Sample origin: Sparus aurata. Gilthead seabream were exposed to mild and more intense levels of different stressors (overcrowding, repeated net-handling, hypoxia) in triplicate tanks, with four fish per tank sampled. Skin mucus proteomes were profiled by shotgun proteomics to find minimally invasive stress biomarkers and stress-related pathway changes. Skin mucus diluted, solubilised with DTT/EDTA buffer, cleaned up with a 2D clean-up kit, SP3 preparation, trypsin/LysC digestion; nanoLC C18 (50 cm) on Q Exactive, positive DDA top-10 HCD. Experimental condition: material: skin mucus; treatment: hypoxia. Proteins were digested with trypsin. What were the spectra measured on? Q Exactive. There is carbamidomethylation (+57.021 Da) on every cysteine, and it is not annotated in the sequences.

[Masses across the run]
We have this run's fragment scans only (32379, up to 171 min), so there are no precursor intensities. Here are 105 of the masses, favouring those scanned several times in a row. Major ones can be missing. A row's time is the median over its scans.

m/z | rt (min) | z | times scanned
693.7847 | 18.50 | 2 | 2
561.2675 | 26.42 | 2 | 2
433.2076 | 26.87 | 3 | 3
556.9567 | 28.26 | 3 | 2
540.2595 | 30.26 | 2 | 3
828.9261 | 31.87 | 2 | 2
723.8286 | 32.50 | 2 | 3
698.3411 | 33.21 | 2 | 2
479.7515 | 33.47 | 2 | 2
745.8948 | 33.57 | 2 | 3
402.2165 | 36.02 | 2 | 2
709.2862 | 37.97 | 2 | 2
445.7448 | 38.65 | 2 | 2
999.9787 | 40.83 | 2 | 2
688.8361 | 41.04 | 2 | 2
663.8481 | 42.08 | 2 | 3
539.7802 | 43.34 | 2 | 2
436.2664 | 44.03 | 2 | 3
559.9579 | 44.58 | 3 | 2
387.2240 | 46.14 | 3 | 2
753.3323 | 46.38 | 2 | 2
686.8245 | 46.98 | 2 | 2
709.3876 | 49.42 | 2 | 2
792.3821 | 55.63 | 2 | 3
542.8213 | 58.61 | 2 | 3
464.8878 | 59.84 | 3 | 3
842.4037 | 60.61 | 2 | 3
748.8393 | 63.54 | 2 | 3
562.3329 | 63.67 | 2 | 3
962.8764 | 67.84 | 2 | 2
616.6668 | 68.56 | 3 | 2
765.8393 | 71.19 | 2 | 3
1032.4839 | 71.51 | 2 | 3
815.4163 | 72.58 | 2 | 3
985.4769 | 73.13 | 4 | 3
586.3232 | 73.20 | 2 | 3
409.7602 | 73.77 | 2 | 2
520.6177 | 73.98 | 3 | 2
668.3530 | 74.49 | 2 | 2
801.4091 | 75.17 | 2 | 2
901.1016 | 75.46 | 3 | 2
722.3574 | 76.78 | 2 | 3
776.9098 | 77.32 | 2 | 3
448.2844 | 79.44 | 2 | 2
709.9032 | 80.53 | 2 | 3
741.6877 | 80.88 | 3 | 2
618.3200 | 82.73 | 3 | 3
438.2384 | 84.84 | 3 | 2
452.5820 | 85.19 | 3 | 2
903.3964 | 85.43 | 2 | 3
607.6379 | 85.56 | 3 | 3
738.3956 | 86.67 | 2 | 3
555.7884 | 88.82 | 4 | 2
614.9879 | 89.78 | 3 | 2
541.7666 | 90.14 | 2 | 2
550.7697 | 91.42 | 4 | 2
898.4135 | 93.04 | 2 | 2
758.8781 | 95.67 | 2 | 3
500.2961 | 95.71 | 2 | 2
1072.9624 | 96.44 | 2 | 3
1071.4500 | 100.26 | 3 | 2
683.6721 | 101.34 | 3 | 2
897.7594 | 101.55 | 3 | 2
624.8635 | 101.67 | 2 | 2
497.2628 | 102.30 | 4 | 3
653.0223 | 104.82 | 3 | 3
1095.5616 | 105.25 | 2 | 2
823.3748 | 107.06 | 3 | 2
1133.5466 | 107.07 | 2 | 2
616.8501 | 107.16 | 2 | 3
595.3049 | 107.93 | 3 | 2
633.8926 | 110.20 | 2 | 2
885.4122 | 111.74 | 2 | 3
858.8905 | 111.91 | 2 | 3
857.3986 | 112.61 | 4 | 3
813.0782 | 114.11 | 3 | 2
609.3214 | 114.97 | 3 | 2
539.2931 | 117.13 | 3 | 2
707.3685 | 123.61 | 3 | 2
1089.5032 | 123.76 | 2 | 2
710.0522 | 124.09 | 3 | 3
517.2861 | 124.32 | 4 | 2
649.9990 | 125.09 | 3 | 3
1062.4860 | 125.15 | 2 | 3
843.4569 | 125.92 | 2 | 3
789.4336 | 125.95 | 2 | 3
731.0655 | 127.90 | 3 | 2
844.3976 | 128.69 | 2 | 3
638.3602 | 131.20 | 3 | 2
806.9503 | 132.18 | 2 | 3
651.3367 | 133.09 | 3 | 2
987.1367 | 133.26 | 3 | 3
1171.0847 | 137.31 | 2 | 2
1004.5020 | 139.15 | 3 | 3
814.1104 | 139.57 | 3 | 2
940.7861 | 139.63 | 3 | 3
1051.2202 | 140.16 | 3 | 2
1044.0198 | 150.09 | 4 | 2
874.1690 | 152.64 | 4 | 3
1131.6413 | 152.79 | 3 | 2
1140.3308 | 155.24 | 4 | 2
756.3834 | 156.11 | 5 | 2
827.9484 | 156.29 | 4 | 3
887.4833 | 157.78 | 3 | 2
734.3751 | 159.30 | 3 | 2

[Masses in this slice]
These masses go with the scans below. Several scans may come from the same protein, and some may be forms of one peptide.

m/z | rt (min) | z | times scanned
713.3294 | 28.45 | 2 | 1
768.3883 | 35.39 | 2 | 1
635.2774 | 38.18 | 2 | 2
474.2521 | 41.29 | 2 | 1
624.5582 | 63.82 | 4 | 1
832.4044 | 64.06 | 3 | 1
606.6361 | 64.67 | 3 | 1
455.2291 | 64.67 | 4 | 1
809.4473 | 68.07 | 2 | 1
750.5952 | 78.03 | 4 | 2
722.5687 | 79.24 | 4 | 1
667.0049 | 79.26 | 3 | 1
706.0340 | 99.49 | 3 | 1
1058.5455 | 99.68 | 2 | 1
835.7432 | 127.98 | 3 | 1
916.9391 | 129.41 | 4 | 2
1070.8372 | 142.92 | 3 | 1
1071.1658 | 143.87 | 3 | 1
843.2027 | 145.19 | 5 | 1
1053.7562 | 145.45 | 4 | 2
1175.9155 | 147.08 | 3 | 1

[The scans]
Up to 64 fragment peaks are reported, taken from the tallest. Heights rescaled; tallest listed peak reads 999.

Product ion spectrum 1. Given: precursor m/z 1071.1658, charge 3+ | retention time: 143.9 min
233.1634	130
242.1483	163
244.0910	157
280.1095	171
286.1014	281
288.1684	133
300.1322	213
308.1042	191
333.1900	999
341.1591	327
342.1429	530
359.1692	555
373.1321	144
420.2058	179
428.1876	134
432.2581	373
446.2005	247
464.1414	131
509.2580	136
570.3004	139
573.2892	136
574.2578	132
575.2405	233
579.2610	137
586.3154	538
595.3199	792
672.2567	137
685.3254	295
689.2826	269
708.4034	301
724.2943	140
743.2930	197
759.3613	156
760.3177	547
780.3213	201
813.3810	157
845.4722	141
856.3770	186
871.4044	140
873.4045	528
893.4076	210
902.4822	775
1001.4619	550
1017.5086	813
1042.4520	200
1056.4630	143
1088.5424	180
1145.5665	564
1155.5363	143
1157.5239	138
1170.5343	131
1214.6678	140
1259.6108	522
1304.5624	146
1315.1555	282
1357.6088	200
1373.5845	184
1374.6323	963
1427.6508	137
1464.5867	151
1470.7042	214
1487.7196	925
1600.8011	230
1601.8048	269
Match: NPFSQDALQSSECFILDNGAN[Deamidated]GHIYVWK [99%]
From: Gelsolin (GSN, A0A671U3D8)
Fragment matches: 333.1900 y2; 1374.6323 y12; 1487.7196 y13; 1017.5086 y8; 595.3199 y4; 902.4822 y7; 1145.5665 y10; 359.1692 b3; 1001.4619 b9; 760.3177 b7; 342.1429 b3-NH3; 873.4045 b8; 1259.6108 y11; 432.2581 y3; 341.1591 b3-H2O; 708.4034 y5; 689.2826 b6; 1601.8048 y14 isotope; 446.2005 b4; 575.2405 int PFSQD; 1600.8011 y14; 1470.7042 y13-NH3; 1357.6088 y12-NH3; 743.2930 b7-NH3; 308.1042 int CF; 856.3770 b8-NH3; 1088.5424 y9; 280.1095 int CF-CO; 242.1483 int LQ; 244.0910 int QD; 1464.5867 b13; 1304.5624 b12; 1157.5239 b11-H2O; 672.2567 b6-NH3; 509.2580 y8++; 573.2892 y10++; 428.1876 b4-H2O; 574.2578 b5; 464.1414 int SSEC

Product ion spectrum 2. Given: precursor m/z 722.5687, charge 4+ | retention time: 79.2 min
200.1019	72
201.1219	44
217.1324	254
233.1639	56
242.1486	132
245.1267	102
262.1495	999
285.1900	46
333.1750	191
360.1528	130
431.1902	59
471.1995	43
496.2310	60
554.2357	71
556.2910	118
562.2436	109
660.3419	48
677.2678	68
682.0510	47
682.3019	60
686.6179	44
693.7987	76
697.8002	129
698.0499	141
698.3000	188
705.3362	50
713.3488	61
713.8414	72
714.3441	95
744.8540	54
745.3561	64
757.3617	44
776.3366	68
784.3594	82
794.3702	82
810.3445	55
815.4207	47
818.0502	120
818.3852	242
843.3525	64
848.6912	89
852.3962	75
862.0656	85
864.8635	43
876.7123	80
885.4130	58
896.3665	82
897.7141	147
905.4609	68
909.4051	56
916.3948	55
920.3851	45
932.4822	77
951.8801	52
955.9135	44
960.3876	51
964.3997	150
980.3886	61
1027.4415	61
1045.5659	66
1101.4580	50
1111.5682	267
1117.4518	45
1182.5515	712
Match: VPFDASTLHQSDAM[Oxidation]AAQHGMVDGGDGEK [75%]; or VPFDASTLHQSDAMAAQHGM[Oxidation]VDGGDGEK [15%]
From: Gelsolin (GSN, A0A671U3D8)
Fragment matches for the leading candidate: 333.1750 y3; 698.3000 y27++++ 2nd isotope; 964.3997 y10; 897.7141 y26+++; 698.0499 y27++++ isotope; 697.8002 y27++++; 562.2436 y6; 848.6912 y25+++; 896.3665 y18++; 776.3366 y8; 677.2678 y7; 810.3445 y24+++; 951.8801 y19-NH3++; 960.3876 y19++; 1101.4580 y11

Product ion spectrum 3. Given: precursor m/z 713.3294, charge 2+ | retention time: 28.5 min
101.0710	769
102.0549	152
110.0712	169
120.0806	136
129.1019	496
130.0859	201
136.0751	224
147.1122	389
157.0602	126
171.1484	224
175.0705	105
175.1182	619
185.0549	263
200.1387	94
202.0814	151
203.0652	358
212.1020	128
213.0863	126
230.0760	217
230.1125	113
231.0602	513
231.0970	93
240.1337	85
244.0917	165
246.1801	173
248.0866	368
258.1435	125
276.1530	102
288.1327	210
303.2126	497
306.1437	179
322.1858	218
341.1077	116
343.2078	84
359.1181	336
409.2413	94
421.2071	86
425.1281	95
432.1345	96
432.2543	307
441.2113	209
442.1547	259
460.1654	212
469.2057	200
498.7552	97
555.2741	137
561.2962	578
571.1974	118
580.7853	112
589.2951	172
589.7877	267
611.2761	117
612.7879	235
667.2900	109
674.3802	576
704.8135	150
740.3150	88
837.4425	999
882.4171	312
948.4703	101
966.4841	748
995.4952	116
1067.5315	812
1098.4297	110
Match: DDQTEYIEEKR [99%]
From: Heat shock protein 90, alpha (cytosolic), class B member 1 (HSP90AB1, A0A671UEE4)
Fragment matches: 837.4425 y6; 1067.5315 y8; 101.0710 imm Q; 966.4841 y7; 175.1182 y1; 561.2962 y4; 674.3802 y5; 231.0602 b2; 303.2126 y2; 203.0652 a2; 359.1181 b3; 432.2543 y3; 589.7877 y9-NH3++; 442.1547 b4-H2O; 136.0751 imm Y; 460.1654 b4; 589.2951 y9-H2O++; 244.0917 int DQ; 102.0549 imm E; 704.8135 precursor-NH3++; 212.1020 int QT-H2O; 213.0863 int TE-H2O; 258.1435 int EK; 571.1974 b5-H2O; 341.1077 b3-H2O; 230.1125 int QT; 948.4703 y7-H2O; 231.0970 int TE; 240.1337 int EK-H2O

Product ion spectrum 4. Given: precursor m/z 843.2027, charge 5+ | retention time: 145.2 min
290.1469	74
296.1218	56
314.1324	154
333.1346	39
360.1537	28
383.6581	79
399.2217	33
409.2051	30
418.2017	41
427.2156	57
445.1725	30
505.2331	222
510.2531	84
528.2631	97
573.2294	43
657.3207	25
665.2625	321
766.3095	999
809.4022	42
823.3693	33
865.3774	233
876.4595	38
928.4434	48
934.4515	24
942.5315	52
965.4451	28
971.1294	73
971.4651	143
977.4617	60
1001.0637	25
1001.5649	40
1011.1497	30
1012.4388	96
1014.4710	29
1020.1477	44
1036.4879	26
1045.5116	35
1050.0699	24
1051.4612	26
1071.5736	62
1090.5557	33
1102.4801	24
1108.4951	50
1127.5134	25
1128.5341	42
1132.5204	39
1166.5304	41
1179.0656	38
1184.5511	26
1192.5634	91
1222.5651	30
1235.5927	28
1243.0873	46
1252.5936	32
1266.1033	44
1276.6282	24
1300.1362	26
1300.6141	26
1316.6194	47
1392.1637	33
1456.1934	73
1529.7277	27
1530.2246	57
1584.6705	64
Match: AAFPDTLTPIVQGHTDELWGLDIHPSMEQFVTCSQDR [90%]
From: EMAP like 2 (EML2, A0A671WED7)
Fragment matches: 766.3095 y6; 665.2625 y5; 865.3774 y7; 505.2331 y4; 314.1324 int PDT; 528.2631 int PDTLT; 1012.4388 y8; 383.6581 y6++; 290.1469 b3; 1584.6705 y13; 427.2156 int PDTL; 296.1218 int PDT-H2O; 573.2294 int PSMEQ; 418.2017 y3; 1132.5204 y29+++; 333.1346 y5++; 399.2217 int GLDI; 445.1725 int PSME; 360.1537 int FPD; 1051.4612 y18-H2O++

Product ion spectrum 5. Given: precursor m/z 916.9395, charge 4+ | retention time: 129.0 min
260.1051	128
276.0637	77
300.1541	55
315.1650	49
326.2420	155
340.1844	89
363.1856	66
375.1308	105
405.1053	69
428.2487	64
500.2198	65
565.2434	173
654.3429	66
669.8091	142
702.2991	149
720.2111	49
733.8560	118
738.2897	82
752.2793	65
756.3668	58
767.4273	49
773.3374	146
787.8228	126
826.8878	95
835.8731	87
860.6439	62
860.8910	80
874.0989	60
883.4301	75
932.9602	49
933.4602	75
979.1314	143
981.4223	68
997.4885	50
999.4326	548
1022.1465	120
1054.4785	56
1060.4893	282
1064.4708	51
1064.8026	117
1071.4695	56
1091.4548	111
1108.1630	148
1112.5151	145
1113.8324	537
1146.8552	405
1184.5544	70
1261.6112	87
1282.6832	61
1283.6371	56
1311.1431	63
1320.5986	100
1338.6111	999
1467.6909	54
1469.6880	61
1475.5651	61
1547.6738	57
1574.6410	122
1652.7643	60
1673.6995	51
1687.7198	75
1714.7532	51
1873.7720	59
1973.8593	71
Match: LLVCDEGEEPERMLEVLGEKPELPEAHSDDTK [99%]
From: Gelsolin (GSN, A0A671U3D8)
Fragment matches: 1338.6111 y12; 999.4326 y9; 1113.8324 y29+++; 1146.8552 y30+++; 1060.4893 y28+++; 565.2434 y5; 326.2420 b3; 702.2991 y6; 773.3374 y7; 1112.5151 y10; 979.1314 y26+++; 669.8091 y12++; 260.1051 int VC; 1022.1465 y27+++; 733.8560 y13++; 375.1308 int VCD; 1320.5986 y12-H2O; 826.8878 y15++; 340.1844 int PEL; 276.0637 int CD; 883.4301 y16++; 933.4602 y17++ isotope; 1184.5544 y31+++; 405.1053 int CDE; 981.4223 y9-H2O; 363.1856 y3; 500.2198 y9++; 428.2487 int LGEK; 1652.7643 y15; 874.0989 y23+++; 756.3668 int PERMLE; 300.1541 int LGE; 997.4885 y18++; 932.9602 y17++; 315.1650 int GEK

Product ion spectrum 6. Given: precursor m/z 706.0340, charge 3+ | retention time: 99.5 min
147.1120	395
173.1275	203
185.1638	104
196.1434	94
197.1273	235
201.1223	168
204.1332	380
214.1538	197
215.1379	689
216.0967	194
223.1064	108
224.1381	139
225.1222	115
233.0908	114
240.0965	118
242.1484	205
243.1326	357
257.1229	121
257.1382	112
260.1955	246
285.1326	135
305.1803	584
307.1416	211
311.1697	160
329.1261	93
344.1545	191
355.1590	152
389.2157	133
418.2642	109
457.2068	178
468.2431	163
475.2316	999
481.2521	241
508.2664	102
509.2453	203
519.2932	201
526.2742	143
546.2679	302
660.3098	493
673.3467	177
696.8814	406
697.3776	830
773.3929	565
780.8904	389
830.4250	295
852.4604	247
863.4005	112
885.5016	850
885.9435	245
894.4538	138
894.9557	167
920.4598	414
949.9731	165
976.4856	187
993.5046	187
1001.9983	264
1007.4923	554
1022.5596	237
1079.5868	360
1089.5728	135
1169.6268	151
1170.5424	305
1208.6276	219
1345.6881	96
Match: ISQQVSGAHEGGIFSVCVLK [99%]
From: EMAP like 2 (EML2, A0A671WED7)
Fragment matches: 147.1120 y1; 780.8904 y15++; 1079.5868 y10; 830.4250 y16++; 1001.9983 y19++; 852.4604 y7; 260.1955 y2; 885.9435 y17-NH3++; 1022.5596 y9; 1208.6276 y11; 173.1275 a2; 519.2932 y4; 216.0967 int SGA; 344.1545 int SQQ; 976.4856 b19-H2O++; 673.3467 y12++; 201.1223 b2; 894.9557 y17++ isotope; 949.9731 y18-NH3++; 311.1697 b3-H2O; 894.4538 y17++; 1345.6881 y12
Probably mixed in: QLFHPEQLITGK (2+, m/z 705.89): 204.1332 y2; 242.1484 b2; 305.1803 y3; 389.2157 b3; 418.2642 y4; 526.2742 b4; 885.5016 y8; 993.5046 b8; 1169.6268 y10

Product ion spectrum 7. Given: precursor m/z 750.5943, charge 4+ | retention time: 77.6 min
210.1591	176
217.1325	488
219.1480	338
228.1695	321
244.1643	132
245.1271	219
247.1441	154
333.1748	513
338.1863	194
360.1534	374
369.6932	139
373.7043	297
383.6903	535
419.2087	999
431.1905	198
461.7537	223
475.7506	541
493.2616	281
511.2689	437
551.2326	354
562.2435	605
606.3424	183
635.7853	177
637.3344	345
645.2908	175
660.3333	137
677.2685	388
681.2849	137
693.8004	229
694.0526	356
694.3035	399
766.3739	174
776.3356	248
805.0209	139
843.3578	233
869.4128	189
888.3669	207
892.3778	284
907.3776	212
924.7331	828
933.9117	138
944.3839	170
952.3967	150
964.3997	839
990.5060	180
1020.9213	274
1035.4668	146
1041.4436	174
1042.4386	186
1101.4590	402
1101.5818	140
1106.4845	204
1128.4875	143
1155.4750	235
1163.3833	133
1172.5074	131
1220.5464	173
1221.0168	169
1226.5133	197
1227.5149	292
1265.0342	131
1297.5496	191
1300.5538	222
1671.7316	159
Match: KVPFDASTLHQSDAMAAQHGMVDGGDGEK [99%]
From: Gelsolin (GSN, A0A671U3D8)
Fragment matches: 964.3997 y10; 924.7331 y27+++; 562.2435 y6; 333.1748 y3; 1101.4590 y11; 694.3035 y27++++ 2nd isotope; 677.2685 y7; 360.1534 int PFD; 694.0526 y27++++ isotope; 551.2326 y11++; 228.1695 b2; 892.3778 y26+++; 1020.9213 y20++; 776.3356 y8; 843.3578 y25+++; 693.8004 y27++++; 1300.5538 y13; 907.3776 y9; 888.3669 y18++; 431.1905 int PFDA; 210.1591 b2-H2O; 952.3967 y19++; 805.0209 y24+++
Probably mixed in: RQAHLCALAANCDEPMYVK (3+, m/z 749.69): 493.2616 b4; 606.3424 b5; 637.3344 y5; 766.3739 b6; 1155.4750 y9; 1226.5133 y10; 1297.5496 y11

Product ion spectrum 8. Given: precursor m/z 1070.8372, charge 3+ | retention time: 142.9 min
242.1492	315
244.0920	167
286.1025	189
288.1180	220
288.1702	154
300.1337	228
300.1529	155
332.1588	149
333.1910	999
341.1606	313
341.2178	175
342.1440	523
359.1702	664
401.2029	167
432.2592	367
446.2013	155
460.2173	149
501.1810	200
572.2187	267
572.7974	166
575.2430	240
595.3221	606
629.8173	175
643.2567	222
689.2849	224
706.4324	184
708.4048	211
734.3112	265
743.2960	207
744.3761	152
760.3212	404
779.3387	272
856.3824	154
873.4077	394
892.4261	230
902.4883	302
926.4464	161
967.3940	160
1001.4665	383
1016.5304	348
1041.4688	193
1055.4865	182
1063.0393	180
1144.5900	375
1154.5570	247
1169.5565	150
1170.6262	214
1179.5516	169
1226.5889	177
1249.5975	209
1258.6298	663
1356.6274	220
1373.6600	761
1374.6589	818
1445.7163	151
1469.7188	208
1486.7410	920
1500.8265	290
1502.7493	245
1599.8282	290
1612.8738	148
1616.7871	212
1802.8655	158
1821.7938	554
Relative to scan 1, the neutral mass is about 0.99 Da lighter. Shared peaks include that scan's b7, b8, b9, y2, y3, y4, y5 and y7. Shifted by that mass, divided by the ion's charge: that scan's y8 to 1016.5304, y10 to 1144.5900, y10++ to 572.7974, y11 to 1258.6298, y12 to 1373.6600.
Match: NPFSQDALQSSECFILDNGANGHIYVWK [99%]
From: Gelsolin (GSN, A0A671U3D8)
Fragment matches: 333.1910 y2; 1486.7410 y13; 1374.6589 y12 isotope; 1373.6600 y12; 359.1702 b3; 1258.6298 y11; 595.3221 y4; 342.1440 b3-NH3; 760.3212 b7; 873.4077 b8; 1001.4665 b9; 1144.5900 y10; 432.2592 y3; 1016.5304 y8; 242.1492 int LQ; 341.1606 b3-H2O; 902.4883 y7; 1599.8282 y14; 575.2430 int PFSQD; 689.2849 b6; 1356.6274 y12-NH3; 708.4048 y5; 1469.7188 y13-NH3; 743.2960 b7-NH3; 629.8173 y11++; 244.0920 int QD; 572.7974 y10++; 446.2013 b4; 300.1529 int DAL; 856.3824 b8-NH3; 1169.5565 y20++; 460.2173 int PFSQ; 332.1588 int PFS

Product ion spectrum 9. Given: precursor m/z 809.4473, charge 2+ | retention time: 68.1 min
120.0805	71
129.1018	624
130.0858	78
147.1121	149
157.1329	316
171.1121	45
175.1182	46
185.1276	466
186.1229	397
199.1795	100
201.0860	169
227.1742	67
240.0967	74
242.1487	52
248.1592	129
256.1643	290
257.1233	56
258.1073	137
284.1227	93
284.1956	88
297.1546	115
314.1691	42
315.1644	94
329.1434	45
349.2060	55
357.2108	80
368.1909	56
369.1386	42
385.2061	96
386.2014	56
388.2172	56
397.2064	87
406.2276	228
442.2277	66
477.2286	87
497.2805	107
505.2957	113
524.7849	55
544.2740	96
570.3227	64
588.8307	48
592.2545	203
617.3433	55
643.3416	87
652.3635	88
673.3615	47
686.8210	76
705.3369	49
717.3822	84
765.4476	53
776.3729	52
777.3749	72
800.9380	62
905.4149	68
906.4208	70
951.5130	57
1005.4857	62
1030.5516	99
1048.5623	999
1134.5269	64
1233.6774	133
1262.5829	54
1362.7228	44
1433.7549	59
Match: ALAEGKPGELFVGTTK [99%]
From: EMAP like 2 (EML2, A0A671WED7)
Fragment matches: 1048.5623 y10; 129.1018 y1-H2O; 185.1276 b2; 186.1229 int GK; 157.1329 a2; 256.1643 b3; 406.2276 y4; 201.0860 int AE; 147.1121 y1; 258.1073 int AEG; 1233.6774 y12; 248.1592 y2; 297.1546 int EGK-H2O; 505.2957 y5; 1030.5516 y10-H2O; 544.2740 int PGELF; 385.2061 b4; 315.1644 int EGK; 284.1227 int PGE; 652.3635 y6; 643.3416 int PGELFV; 397.2064 int PGEL; 717.3822 y14++; 357.2108 a4; 130.0858 y1-NH3; 240.0967 int AEG-H2O; 120.0805 imm F; 442.2277 b5; 570.3227 b6; 1433.7549 y14; 951.5130 y9; 388.2172 y4-H2O; 386.2014 int AEGK; 524.7849 y10++; 617.3433 y12++; 349.2060 y3; 765.4476 y7; 588.8307 y11++; 1362.7228 y13; 314.1691 int LAE

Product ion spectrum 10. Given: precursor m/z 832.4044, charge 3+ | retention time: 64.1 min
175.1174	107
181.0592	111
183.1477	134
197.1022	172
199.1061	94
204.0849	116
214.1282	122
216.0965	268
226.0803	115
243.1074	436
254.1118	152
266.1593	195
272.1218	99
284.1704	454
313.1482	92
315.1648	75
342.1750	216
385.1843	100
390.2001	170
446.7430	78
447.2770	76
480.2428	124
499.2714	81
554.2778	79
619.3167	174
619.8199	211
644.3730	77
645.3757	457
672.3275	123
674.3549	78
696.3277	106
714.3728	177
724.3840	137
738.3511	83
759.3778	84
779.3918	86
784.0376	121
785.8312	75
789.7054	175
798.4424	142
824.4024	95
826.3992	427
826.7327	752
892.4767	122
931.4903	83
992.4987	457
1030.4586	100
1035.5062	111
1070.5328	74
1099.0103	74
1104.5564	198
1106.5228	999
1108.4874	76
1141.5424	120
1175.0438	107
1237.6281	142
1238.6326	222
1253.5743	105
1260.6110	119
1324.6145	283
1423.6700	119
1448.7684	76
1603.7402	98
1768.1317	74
Match: GRPVTMHIPDEQRESYSIDHK [90%]
From: EMAP like 2 (EML2, A0A671WED7)
Fragment matches: 1106.5228 b19++; 826.7327 precursor-NH3+++; 284.1704 y2; 826.3992 precursor-H2O+++; 1104.5564 b10; 266.1593 y2-H2O; 197.1022 b2-NH3; 390.2001 b7++; 672.3275 b12-H2O++; 214.1282 b2; 892.4767 b8; 1141.5424 y19++; 1175.0438 b20++; 696.3277 y11++; 1603.7402 y13; 779.3918 b7; 759.3778 b13++; 446.7430 b8++

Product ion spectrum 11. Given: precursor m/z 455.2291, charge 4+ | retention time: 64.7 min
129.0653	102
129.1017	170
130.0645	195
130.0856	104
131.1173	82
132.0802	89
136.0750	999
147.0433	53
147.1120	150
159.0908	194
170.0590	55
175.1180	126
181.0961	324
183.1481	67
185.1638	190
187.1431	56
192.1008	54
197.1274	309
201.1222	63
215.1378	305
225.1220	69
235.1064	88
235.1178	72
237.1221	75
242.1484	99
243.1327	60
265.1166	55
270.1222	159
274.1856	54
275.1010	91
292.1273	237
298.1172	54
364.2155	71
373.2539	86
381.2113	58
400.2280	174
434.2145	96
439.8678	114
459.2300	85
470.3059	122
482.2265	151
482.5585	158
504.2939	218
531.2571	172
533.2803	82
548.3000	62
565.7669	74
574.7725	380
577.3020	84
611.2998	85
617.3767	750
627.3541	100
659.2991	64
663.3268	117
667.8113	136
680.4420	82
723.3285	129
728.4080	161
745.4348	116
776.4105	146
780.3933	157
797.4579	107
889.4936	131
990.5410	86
Match: EIIQWSGSHSNRFEK [99%]
From: Gelsolin (GSN, A0A671U3D8)
Fragment matches: 574.7725 y10++; 215.1378 a2; 159.0908 imm W; 531.2571 y9++; 129.1017 y1-H2O; 780.3933 y6; 147.1120 y1; 667.8113 y11++; 723.3285 y12-NH3++; 130.0856 y1-NH3; 459.2300 y7++; 565.7669 y10-H2O++; 225.1220 b2-H2O; 659.2991 y11-NH3++; 243.1327 b2
Probably mixed in: HPGAAVAFTEFSK (3+, m/z 454.57): 235.1178 b2; 381.2113 y3; 434.2145 b5; 533.2803 b6; 611.2998 y5

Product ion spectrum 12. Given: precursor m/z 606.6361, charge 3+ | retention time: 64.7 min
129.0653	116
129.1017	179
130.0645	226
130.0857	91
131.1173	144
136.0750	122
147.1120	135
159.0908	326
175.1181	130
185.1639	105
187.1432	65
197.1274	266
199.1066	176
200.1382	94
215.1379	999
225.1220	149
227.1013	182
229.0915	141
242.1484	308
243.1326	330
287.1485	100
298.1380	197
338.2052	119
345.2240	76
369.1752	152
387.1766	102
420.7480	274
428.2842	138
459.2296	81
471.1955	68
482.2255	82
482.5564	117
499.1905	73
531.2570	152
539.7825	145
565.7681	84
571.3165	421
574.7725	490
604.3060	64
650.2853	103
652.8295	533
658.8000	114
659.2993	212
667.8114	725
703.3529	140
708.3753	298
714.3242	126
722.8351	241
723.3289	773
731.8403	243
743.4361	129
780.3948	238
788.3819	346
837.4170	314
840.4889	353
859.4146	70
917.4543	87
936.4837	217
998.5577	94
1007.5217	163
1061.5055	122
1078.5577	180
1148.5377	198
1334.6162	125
The same neutral mass as scan 11, at another charge and at about the same time. Recurring here: scan 11's b2, y1, y6, y7++, y9++, y10++ and y11++.
Match: EIIQWSGSHSNRFEK [99%]
From: Gelsolin (GSN, A0A671U3D8)
Fragment matches: 215.1379 a2; 723.3289 y12-NH3++; 667.8114 y11++; 574.7725 y10++; 788.3819 y13++; 243.1326 b2; 159.0908 imm W; 242.1484 int IQ; 731.8403 y12++; 722.8351 y12-H2O++; 780.3948 y6; 659.2993 y11-NH3++; 1148.5377 y10; 129.1017 y1-H2O; 531.2570 y9++; 225.1220 b2-H2O; 147.1120 y1; 1334.6162 y11; 1061.5055 y9; 338.2052 b3-H2O; 658.8000 y11-H2O++; 130.0857 y1-NH3; 917.4543 y7; 565.7681 y10-H2O++; 459.2296 y7++

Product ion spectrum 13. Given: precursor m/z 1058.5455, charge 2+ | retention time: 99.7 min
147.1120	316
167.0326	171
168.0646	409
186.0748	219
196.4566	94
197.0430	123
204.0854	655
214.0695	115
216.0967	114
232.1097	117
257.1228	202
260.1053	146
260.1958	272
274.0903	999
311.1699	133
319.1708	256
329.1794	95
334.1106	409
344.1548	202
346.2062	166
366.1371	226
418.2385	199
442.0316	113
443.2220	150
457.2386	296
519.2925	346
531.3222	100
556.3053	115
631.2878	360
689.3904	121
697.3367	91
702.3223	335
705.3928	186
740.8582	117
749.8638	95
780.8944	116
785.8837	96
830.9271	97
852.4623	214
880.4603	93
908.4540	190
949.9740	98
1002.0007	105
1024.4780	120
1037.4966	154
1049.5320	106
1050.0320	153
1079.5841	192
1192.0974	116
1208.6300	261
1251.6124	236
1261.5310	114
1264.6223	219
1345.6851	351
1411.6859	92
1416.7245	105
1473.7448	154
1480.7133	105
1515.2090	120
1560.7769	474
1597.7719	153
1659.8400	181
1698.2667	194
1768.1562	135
The same neutral mass as scan 6, in a different charge state and at about the same time. The peaks in common include scan 6's y2, y4, y7, y10, y11, y12, y15++ and y19++.
Match: ISQQVSGAHEGGIFSVCVLK [99%]
From: EMAP like 2 (EML2, A0A671WED7)
Fragment matches: 1560.7769 y15; 1345.6851 y12; 519.2925 y4; 147.1120 y1; 457.2386 b4; 260.1958 y2; 1208.6300 y11; 1264.6223 b13; 852.4623 y7; 257.1228 int QQ; 344.1548 int SQQ; 1079.5841 y10; 908.4540 b9; 705.3928 y6; 1659.8400 y16; 1473.7448 y14; 1037.4966 b10; 1050.0320 precursor-NH3++; 443.2220 int SQQV; 260.1053 int VC; 311.1699 b3-H2O; 232.1097 int VC-CO; 740.8582 b15-H2O++; 780.8944 y15++; 556.3053 b5; 216.0967 int SQ; 1049.5320 precursor-H2O++; 1480.7133 b15-H2O; 1416.7245 y13; 1002.0007 y19++; 949.9740 y18-NH3++; 329.1794 b3; 749.8638 b15++; 880.4603 a9; 1411.6859 b14; 697.3367 b14-H2O++

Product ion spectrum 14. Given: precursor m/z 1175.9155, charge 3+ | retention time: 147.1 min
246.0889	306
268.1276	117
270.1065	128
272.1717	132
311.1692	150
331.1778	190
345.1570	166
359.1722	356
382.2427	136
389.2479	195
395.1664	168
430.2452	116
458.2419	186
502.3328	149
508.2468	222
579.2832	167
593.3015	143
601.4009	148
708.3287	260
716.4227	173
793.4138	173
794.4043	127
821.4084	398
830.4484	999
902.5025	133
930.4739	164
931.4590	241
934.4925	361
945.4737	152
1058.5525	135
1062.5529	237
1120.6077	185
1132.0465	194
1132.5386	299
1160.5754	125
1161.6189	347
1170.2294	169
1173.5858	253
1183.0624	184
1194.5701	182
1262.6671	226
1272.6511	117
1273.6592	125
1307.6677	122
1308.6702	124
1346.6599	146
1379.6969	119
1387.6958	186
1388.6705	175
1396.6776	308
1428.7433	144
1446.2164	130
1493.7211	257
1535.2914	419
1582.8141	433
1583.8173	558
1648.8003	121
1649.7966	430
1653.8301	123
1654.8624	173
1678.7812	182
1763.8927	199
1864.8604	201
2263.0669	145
Match: GAEHLAELLQVTPTSLGEGQEEDAFWDVLGGKK via the M+1 peak [70%]
From: Gelsolin (GSN, A0A671U3D8), if the peptide is right
Fragment matches: 821.4084 b8; 934.4925 b9; 1161.6189 b11; 1132.5386 y21++ isotope; 708.3287 b7; 1493.7211 y13; 1062.5529 b10; 1262.6671 b12; 508.2468 b5; 1864.8604 y17; 389.2479 y4; 1132.0465 y21++; 1120.6077 y10; 1194.5701 b23-NH3++; 1678.7812 y15; 793.4138 a8; 716.4227 y7; 395.1664 b4; 579.2832 b6; 502.3328 y5; 601.4009 y6; 1346.6599 y12-H2O; 2263.0669 y21; 902.5025 y8

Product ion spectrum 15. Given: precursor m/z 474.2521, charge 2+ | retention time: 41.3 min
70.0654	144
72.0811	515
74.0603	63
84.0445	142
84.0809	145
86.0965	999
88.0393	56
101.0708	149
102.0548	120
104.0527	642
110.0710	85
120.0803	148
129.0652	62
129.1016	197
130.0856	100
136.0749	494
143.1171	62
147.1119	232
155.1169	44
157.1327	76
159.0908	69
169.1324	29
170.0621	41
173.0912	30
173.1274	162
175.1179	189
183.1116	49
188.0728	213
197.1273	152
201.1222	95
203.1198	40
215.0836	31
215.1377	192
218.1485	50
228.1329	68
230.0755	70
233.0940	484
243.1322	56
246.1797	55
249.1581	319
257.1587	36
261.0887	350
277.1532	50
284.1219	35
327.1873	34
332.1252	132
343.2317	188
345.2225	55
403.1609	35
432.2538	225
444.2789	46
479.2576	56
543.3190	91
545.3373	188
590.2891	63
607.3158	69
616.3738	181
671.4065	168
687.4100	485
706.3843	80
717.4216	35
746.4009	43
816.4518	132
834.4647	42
Match: MEAALSAVR [99%]
From: Gelsolin (GSN, A0A671U3D8)
Fragment matches: 86.0965 imm L/I; 104.0527 imm M; 72.0811 imm V; 687.4100 y7; 233.0940 a2; 261.0887 b2; 432.2538 y4; 175.1179 y1; 545.3373 y5; 616.3738 y6; 173.1274 int LS-CO; 84.0445 imm E-H2O; 332.1252 b3; 816.4518 y8; 102.0548 imm E; 201.1222 int LS; 345.2225 y3; 183.1116 int LS-H2O; 257.1587 y2-NH3; 403.1609 b4

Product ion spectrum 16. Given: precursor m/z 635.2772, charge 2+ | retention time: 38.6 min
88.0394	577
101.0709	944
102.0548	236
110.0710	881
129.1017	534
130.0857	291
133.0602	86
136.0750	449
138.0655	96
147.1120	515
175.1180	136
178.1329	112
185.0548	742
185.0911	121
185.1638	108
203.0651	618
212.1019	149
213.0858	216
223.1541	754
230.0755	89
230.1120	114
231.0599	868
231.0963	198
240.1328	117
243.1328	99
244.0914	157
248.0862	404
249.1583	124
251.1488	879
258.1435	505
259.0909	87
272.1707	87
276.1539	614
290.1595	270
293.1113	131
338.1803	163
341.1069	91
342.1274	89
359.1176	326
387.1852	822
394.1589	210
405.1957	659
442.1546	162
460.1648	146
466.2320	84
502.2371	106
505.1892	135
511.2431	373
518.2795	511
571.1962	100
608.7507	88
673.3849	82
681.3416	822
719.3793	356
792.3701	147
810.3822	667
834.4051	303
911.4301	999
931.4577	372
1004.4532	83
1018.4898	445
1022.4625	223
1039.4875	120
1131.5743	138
Against scan 3, the neutral mass is about 156.10 Da lighter. The peaks in common include that scan's b2, b3 and b4. Shifted by that mass: that scan's y2 to 147.1120 (y1 here), y3 to 276.1539 (y2 here), y4 to 405.1957 (y3 here), y5 to 518.2795 (y4 here), y6 to 681.3416 (y5 here).
Match: DDQTEYIEEK [99%]
From: Heat shock protein 90, alpha (cytosolic), class B member 1 (HSP90AB1, A0A671UEE4)
Fragment matches: 911.4301 y7; 101.0709 imm Q; 231.0599 b2; 387.1852 y3-H2O; 681.3416 y5; 810.3822 y6; 405.1957 y3; 203.0651 a2; 276.1539 y2; 88.0394 a1; 129.1017 y1-H2O; 147.1120 y1; 518.2795 y4; 258.1435 y2-H2O; 136.0750 imm Y; 511.2431 y8-H2O++; 359.1176 b3; 130.0857 y1-NH3; 102.0548 imm E; 1022.4625 y8-NH3; 213.0858 int TE-H2O; 394.1589 int TEY; 231.0963 int TE; 442.1546 b4-H2O; 244.0914 int DQ; 212.1019 int QT-H2O; 792.3701 y6-H2O; 460.1648 b4; 293.1113 int EY; 1039.4875 y8; 230.1120 int QT; 571.1962 b5-H2O; 243.1328 int IE; 341.1069 b3-H2O; 259.0909 int EE

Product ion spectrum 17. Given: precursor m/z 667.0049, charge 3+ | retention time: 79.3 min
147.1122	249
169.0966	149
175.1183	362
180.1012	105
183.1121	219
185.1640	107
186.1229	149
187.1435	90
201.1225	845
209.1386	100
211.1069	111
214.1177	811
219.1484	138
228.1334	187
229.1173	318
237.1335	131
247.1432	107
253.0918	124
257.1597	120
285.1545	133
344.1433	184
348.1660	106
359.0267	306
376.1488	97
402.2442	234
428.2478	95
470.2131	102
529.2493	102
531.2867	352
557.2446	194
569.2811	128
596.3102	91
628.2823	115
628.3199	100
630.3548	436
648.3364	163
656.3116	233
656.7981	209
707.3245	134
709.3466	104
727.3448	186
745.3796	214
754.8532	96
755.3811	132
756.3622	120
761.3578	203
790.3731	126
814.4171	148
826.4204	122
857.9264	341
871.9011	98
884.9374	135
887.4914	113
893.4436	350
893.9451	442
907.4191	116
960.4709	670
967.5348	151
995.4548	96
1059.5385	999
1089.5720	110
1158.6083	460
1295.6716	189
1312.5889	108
Match: GGVASGFQHVVTNDVEVQR [99%]
From: Gelsolin (GSN, A0A671U3D8)
Fragment matches: 1059.5385 y9; 201.1225 int VT; 214.1177 b3; 960.4709 y8; 1158.6083 y10; 893.9451 y16++ isotope; 630.3548 y5; 175.1183 y1; 531.2867 y4; 893.4436 y16++; 857.9264 y15++; 229.1173 int VE; 402.2442 y3; 183.1121 int VT-H2O; 745.3796 y6; 1295.6716 y11; 228.1334 int VQ; 344.1433 int DVE; 648.3364 y11++; 186.1229 a3; 814.4171 y14++; 884.9374 y16-NH3++; 285.1545 b4; 237.1335 int HV; 790.3731 b16-H2O++; 257.1597 a4; 211.1069 int VE-H2O; 470.2131 int GFQH; 209.1386 int HV-CO

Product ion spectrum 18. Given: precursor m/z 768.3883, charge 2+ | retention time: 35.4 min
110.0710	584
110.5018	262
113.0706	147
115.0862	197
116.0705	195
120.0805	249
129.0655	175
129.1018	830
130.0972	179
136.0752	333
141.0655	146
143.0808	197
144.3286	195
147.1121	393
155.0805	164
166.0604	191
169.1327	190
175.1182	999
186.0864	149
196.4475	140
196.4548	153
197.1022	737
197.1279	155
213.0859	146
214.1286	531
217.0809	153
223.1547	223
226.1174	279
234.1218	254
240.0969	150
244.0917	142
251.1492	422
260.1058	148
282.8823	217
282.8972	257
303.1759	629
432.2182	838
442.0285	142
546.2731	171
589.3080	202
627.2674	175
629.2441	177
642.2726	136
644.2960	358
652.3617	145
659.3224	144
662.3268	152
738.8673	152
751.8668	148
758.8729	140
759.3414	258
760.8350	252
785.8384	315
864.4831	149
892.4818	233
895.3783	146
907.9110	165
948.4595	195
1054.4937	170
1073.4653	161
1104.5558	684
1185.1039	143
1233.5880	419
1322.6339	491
Compared with scan 10, this peptide measures about 959.43 Da lighter. Shared peaks include that scan's b2, b8 and b10. Moved by the same mass: that scan's y13 to 644.2960 (y5 here).
Match: GRPVTMHIPDEQR [90%]
From: EMAP like 2 (EML2, A0A671WED7)
Fragment matches: 175.1182 y1; 432.2182 y3; 197.1022 b2-NH3; 1104.5558 b10; 303.1759 y2; 110.0710 imm H; 214.1286 b2; 1322.6339 y11; 1233.5880 b11; 644.2960 y5; 892.4818 b8; 627.2674 y5-NH3; 864.4831 a8

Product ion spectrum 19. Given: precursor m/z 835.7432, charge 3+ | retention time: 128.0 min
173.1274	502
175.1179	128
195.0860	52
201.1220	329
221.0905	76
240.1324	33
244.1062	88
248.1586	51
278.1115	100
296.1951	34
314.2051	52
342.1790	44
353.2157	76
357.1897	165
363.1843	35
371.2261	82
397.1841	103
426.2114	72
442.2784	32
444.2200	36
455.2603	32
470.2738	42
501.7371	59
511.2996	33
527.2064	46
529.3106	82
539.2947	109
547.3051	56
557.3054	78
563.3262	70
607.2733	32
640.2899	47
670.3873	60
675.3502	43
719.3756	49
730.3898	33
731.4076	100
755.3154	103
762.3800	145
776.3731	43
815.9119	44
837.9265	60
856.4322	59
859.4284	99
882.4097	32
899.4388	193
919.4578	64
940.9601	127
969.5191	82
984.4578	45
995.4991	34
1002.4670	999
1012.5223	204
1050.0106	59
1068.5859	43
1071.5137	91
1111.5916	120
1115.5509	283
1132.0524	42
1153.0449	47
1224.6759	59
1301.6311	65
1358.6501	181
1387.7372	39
Match: SLYGGFYSGDAYLVLHSTQNR[Deamidated]R [98%]
From: Gelsolin (GSN, A0A671U3D8)
Fragment matches: 173.1274 a2; 201.1220 b2; 1012.5223 y8; 899.4388 y7; 762.3800 y6; 175.1179 y1; 940.9601 y16++; 1111.5916 y9; 278.1115 int YGG; 859.4284 y15++; 1071.5137 y19++; 1224.6759 y10; 1153.0449 y20++; 815.9119 y14++; 675.3502 y5; 1387.7372 y11; 995.4991 y8-NH3; 882.4097 y7-NH3

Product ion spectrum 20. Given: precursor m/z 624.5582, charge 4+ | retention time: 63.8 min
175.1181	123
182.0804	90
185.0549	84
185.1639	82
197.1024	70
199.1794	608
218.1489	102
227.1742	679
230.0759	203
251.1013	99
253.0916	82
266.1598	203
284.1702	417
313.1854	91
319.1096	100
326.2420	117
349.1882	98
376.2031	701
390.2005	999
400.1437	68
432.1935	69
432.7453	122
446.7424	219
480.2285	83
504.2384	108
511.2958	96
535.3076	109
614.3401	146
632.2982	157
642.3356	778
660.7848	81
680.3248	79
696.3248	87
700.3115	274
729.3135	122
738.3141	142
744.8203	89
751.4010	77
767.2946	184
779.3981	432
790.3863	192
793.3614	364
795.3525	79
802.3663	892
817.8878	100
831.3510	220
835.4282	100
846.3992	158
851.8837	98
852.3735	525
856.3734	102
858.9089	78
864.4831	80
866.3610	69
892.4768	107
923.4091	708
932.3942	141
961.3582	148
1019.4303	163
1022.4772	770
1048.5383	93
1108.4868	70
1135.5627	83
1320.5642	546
Same neutral mass as scan 10, in a different charge state and at about the same time. The peaks in common include that scan's b7, b7++, b8, b8++, y2 and y11++.
Match: GRPVTMHIPDEQRESYSIDHK [90%]
From: EMAP like 2 (EML2, A0A671WED7)
Fragment matches: 390.2005 b7++; 802.3663 y13++; 642.3356 b6; 779.3981 b7; 284.1702 y2; 793.3614 y13-H2O++; 446.7424 b8++; 266.1598 y2-H2O; 614.3401 a6; 892.4768 b8; 511.2958 b5; 696.3248 y11++; 864.4831 a8; 858.9089 y14++; 751.4010 a7; 197.1024 b2-NH3

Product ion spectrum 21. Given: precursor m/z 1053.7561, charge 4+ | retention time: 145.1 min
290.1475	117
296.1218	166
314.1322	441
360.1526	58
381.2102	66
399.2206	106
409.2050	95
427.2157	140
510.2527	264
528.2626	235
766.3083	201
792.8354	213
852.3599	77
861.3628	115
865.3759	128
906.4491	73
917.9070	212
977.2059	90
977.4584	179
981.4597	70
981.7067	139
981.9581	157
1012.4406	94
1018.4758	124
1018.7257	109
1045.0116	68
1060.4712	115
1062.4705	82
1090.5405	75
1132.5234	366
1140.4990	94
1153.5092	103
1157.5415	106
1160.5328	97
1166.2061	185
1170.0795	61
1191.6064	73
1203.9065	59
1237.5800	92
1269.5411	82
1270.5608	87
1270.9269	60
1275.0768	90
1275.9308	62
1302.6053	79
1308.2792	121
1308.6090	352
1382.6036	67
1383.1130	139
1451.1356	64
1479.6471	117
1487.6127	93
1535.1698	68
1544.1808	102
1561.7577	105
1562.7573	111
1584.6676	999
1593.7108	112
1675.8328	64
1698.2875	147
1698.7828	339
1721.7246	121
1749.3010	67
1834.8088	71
The same neutral mass as scan 4, at another charge and at about the same time. Shared peaks include scan 4's b3, y6, y7, y8, y13 and y29+++.
Match: AAFPDTLTPIVQGHTDELWGLDIHPSMEQFVTCSQDR [90%]
From: EMAP like 2 (EML2, A0A671WED7)
Fragment matches: 1584.6676 y13; 314.1322 int PDT; 1132.5234 y29+++; 1308.6090 b35+++ isotope; 1698.7828 y29++ isotope; 528.2626 int PDTLT; 792.8354 y13++; 917.9070 y15++; 766.3083 y6; 1166.2061 y30+++; 296.1218 int PDT-H2O; 981.9581 y34++++ 2nd isotope; 1698.2875 y29++; 427.2157 int PDTL; 981.7067 y34++++ isotope; 1383.1130 y23++ isotope; 865.3759 y7; 1308.2792 b35+++; 1721.7246 y14; 290.1475 b3; 1479.6471 y25++; 861.3628 y14++; 1060.4712 y18++; 399.2206 int GLDI; 1153.5092 y19++; 1012.4406 y8; 1140.4990 y9; 1487.6127 y12; 1237.5800 y32+++; 1062.4705 y27+++; 1269.5411 y10; 852.3599 y14-H2O++; 1834.8088 y15; 981.4597 y34++++; 1535.1698 y26-NH3++; 1382.6036 y23++; 1451.1356 y24++; 1275.9308 y33+++; 1203.9065 y31+++; 360.1526 int FPD

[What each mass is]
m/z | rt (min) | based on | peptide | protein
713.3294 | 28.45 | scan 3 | DDQTEYIEEKR | HSP90AB1
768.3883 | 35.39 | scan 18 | GRPVTMHIPDEQR | EML2
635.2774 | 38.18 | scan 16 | DDQTEYIEEK | HSP90AB1
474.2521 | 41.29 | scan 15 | MEAALSAVR | GSN
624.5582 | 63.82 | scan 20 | GRPVTMHIPDEQRESYSIDHK | EML2
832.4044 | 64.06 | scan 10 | GRPVTMHIPDEQRESYSIDHK | EML2
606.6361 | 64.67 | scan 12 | EIIQWSGSHSNRFEK | GSN
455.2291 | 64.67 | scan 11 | EIIQWSGSHSNRFEK | GSN
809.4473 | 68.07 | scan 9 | ALAEGKPGELFVGTTK | EML2
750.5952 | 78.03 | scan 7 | KVPFDASTLHQSDAMAAQHGMVDGGDGEK | GSN
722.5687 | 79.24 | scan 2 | VPFDASTLHQSDAM[Oxidation]AAQHGMVDGGDGEK (site uncertain) | GSN
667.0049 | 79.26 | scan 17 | GGVASGFQHVVTNDVEVQR | GSN
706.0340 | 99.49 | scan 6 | ISQQVSGAHEGGIFSVCVLK | EML2
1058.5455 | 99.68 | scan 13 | ISQQVSGAHEGGIFSVCVLK | EML2
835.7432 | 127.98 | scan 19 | SLYGGFYSGDAYLVLHSTQNR[Deamidated]R | GSN
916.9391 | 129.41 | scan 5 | LLVCDEGEEPERMLEVLGEKPELPEAHSDDTK | GSN
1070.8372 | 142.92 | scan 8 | NPFSQDALQSSECFILDNGANGHIYVWK | GSN
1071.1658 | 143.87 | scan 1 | NPFSQDALQSSECFILDNGAN[Deamidated]GHIYVWK | GSN
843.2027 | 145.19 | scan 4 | AAFPDTLTPIVQGHTDELWGLDIHPSMEQFVTCSQDR | EML2
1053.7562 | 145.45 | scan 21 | AAFPDTLTPIVQGHTDELWGLDIHPSMEQFVTCSQDR | EML2
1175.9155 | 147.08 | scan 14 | GAEHLAELLQVTPTSLGEGQEEDAFWDVLGGKK via the M+1 peak (uncertain) | GSN, if the peptide is right

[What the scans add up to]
- Scans 1, 2, 5, 7, 8, 11, 12, 15, 17 and 19: 8 peptides of Gelsolin (GSN, A0A671U3D8). These scans cover residues 85-106, 171-189, 224-238, 259-290, 324-351, 424-452 and 725-733 of its 784 residues. Scan 14 may belong here too.
- Scans 3 and 16: 2 peptides of Heat shock protein 90, alpha (cytosolic), class B member 1 (HSP90AB1, A0A671UEE4). These scans cover residues 239-249 of its 782 residues.
- Scans 4, 6, 9, 10, 13, 18, 20 and 21: 5 peptides of EMAP like 2 (EML2, A0A671WED7). These scans cover residues 177-197, 435-454, 492-507 and 513-549 of its 799 residues.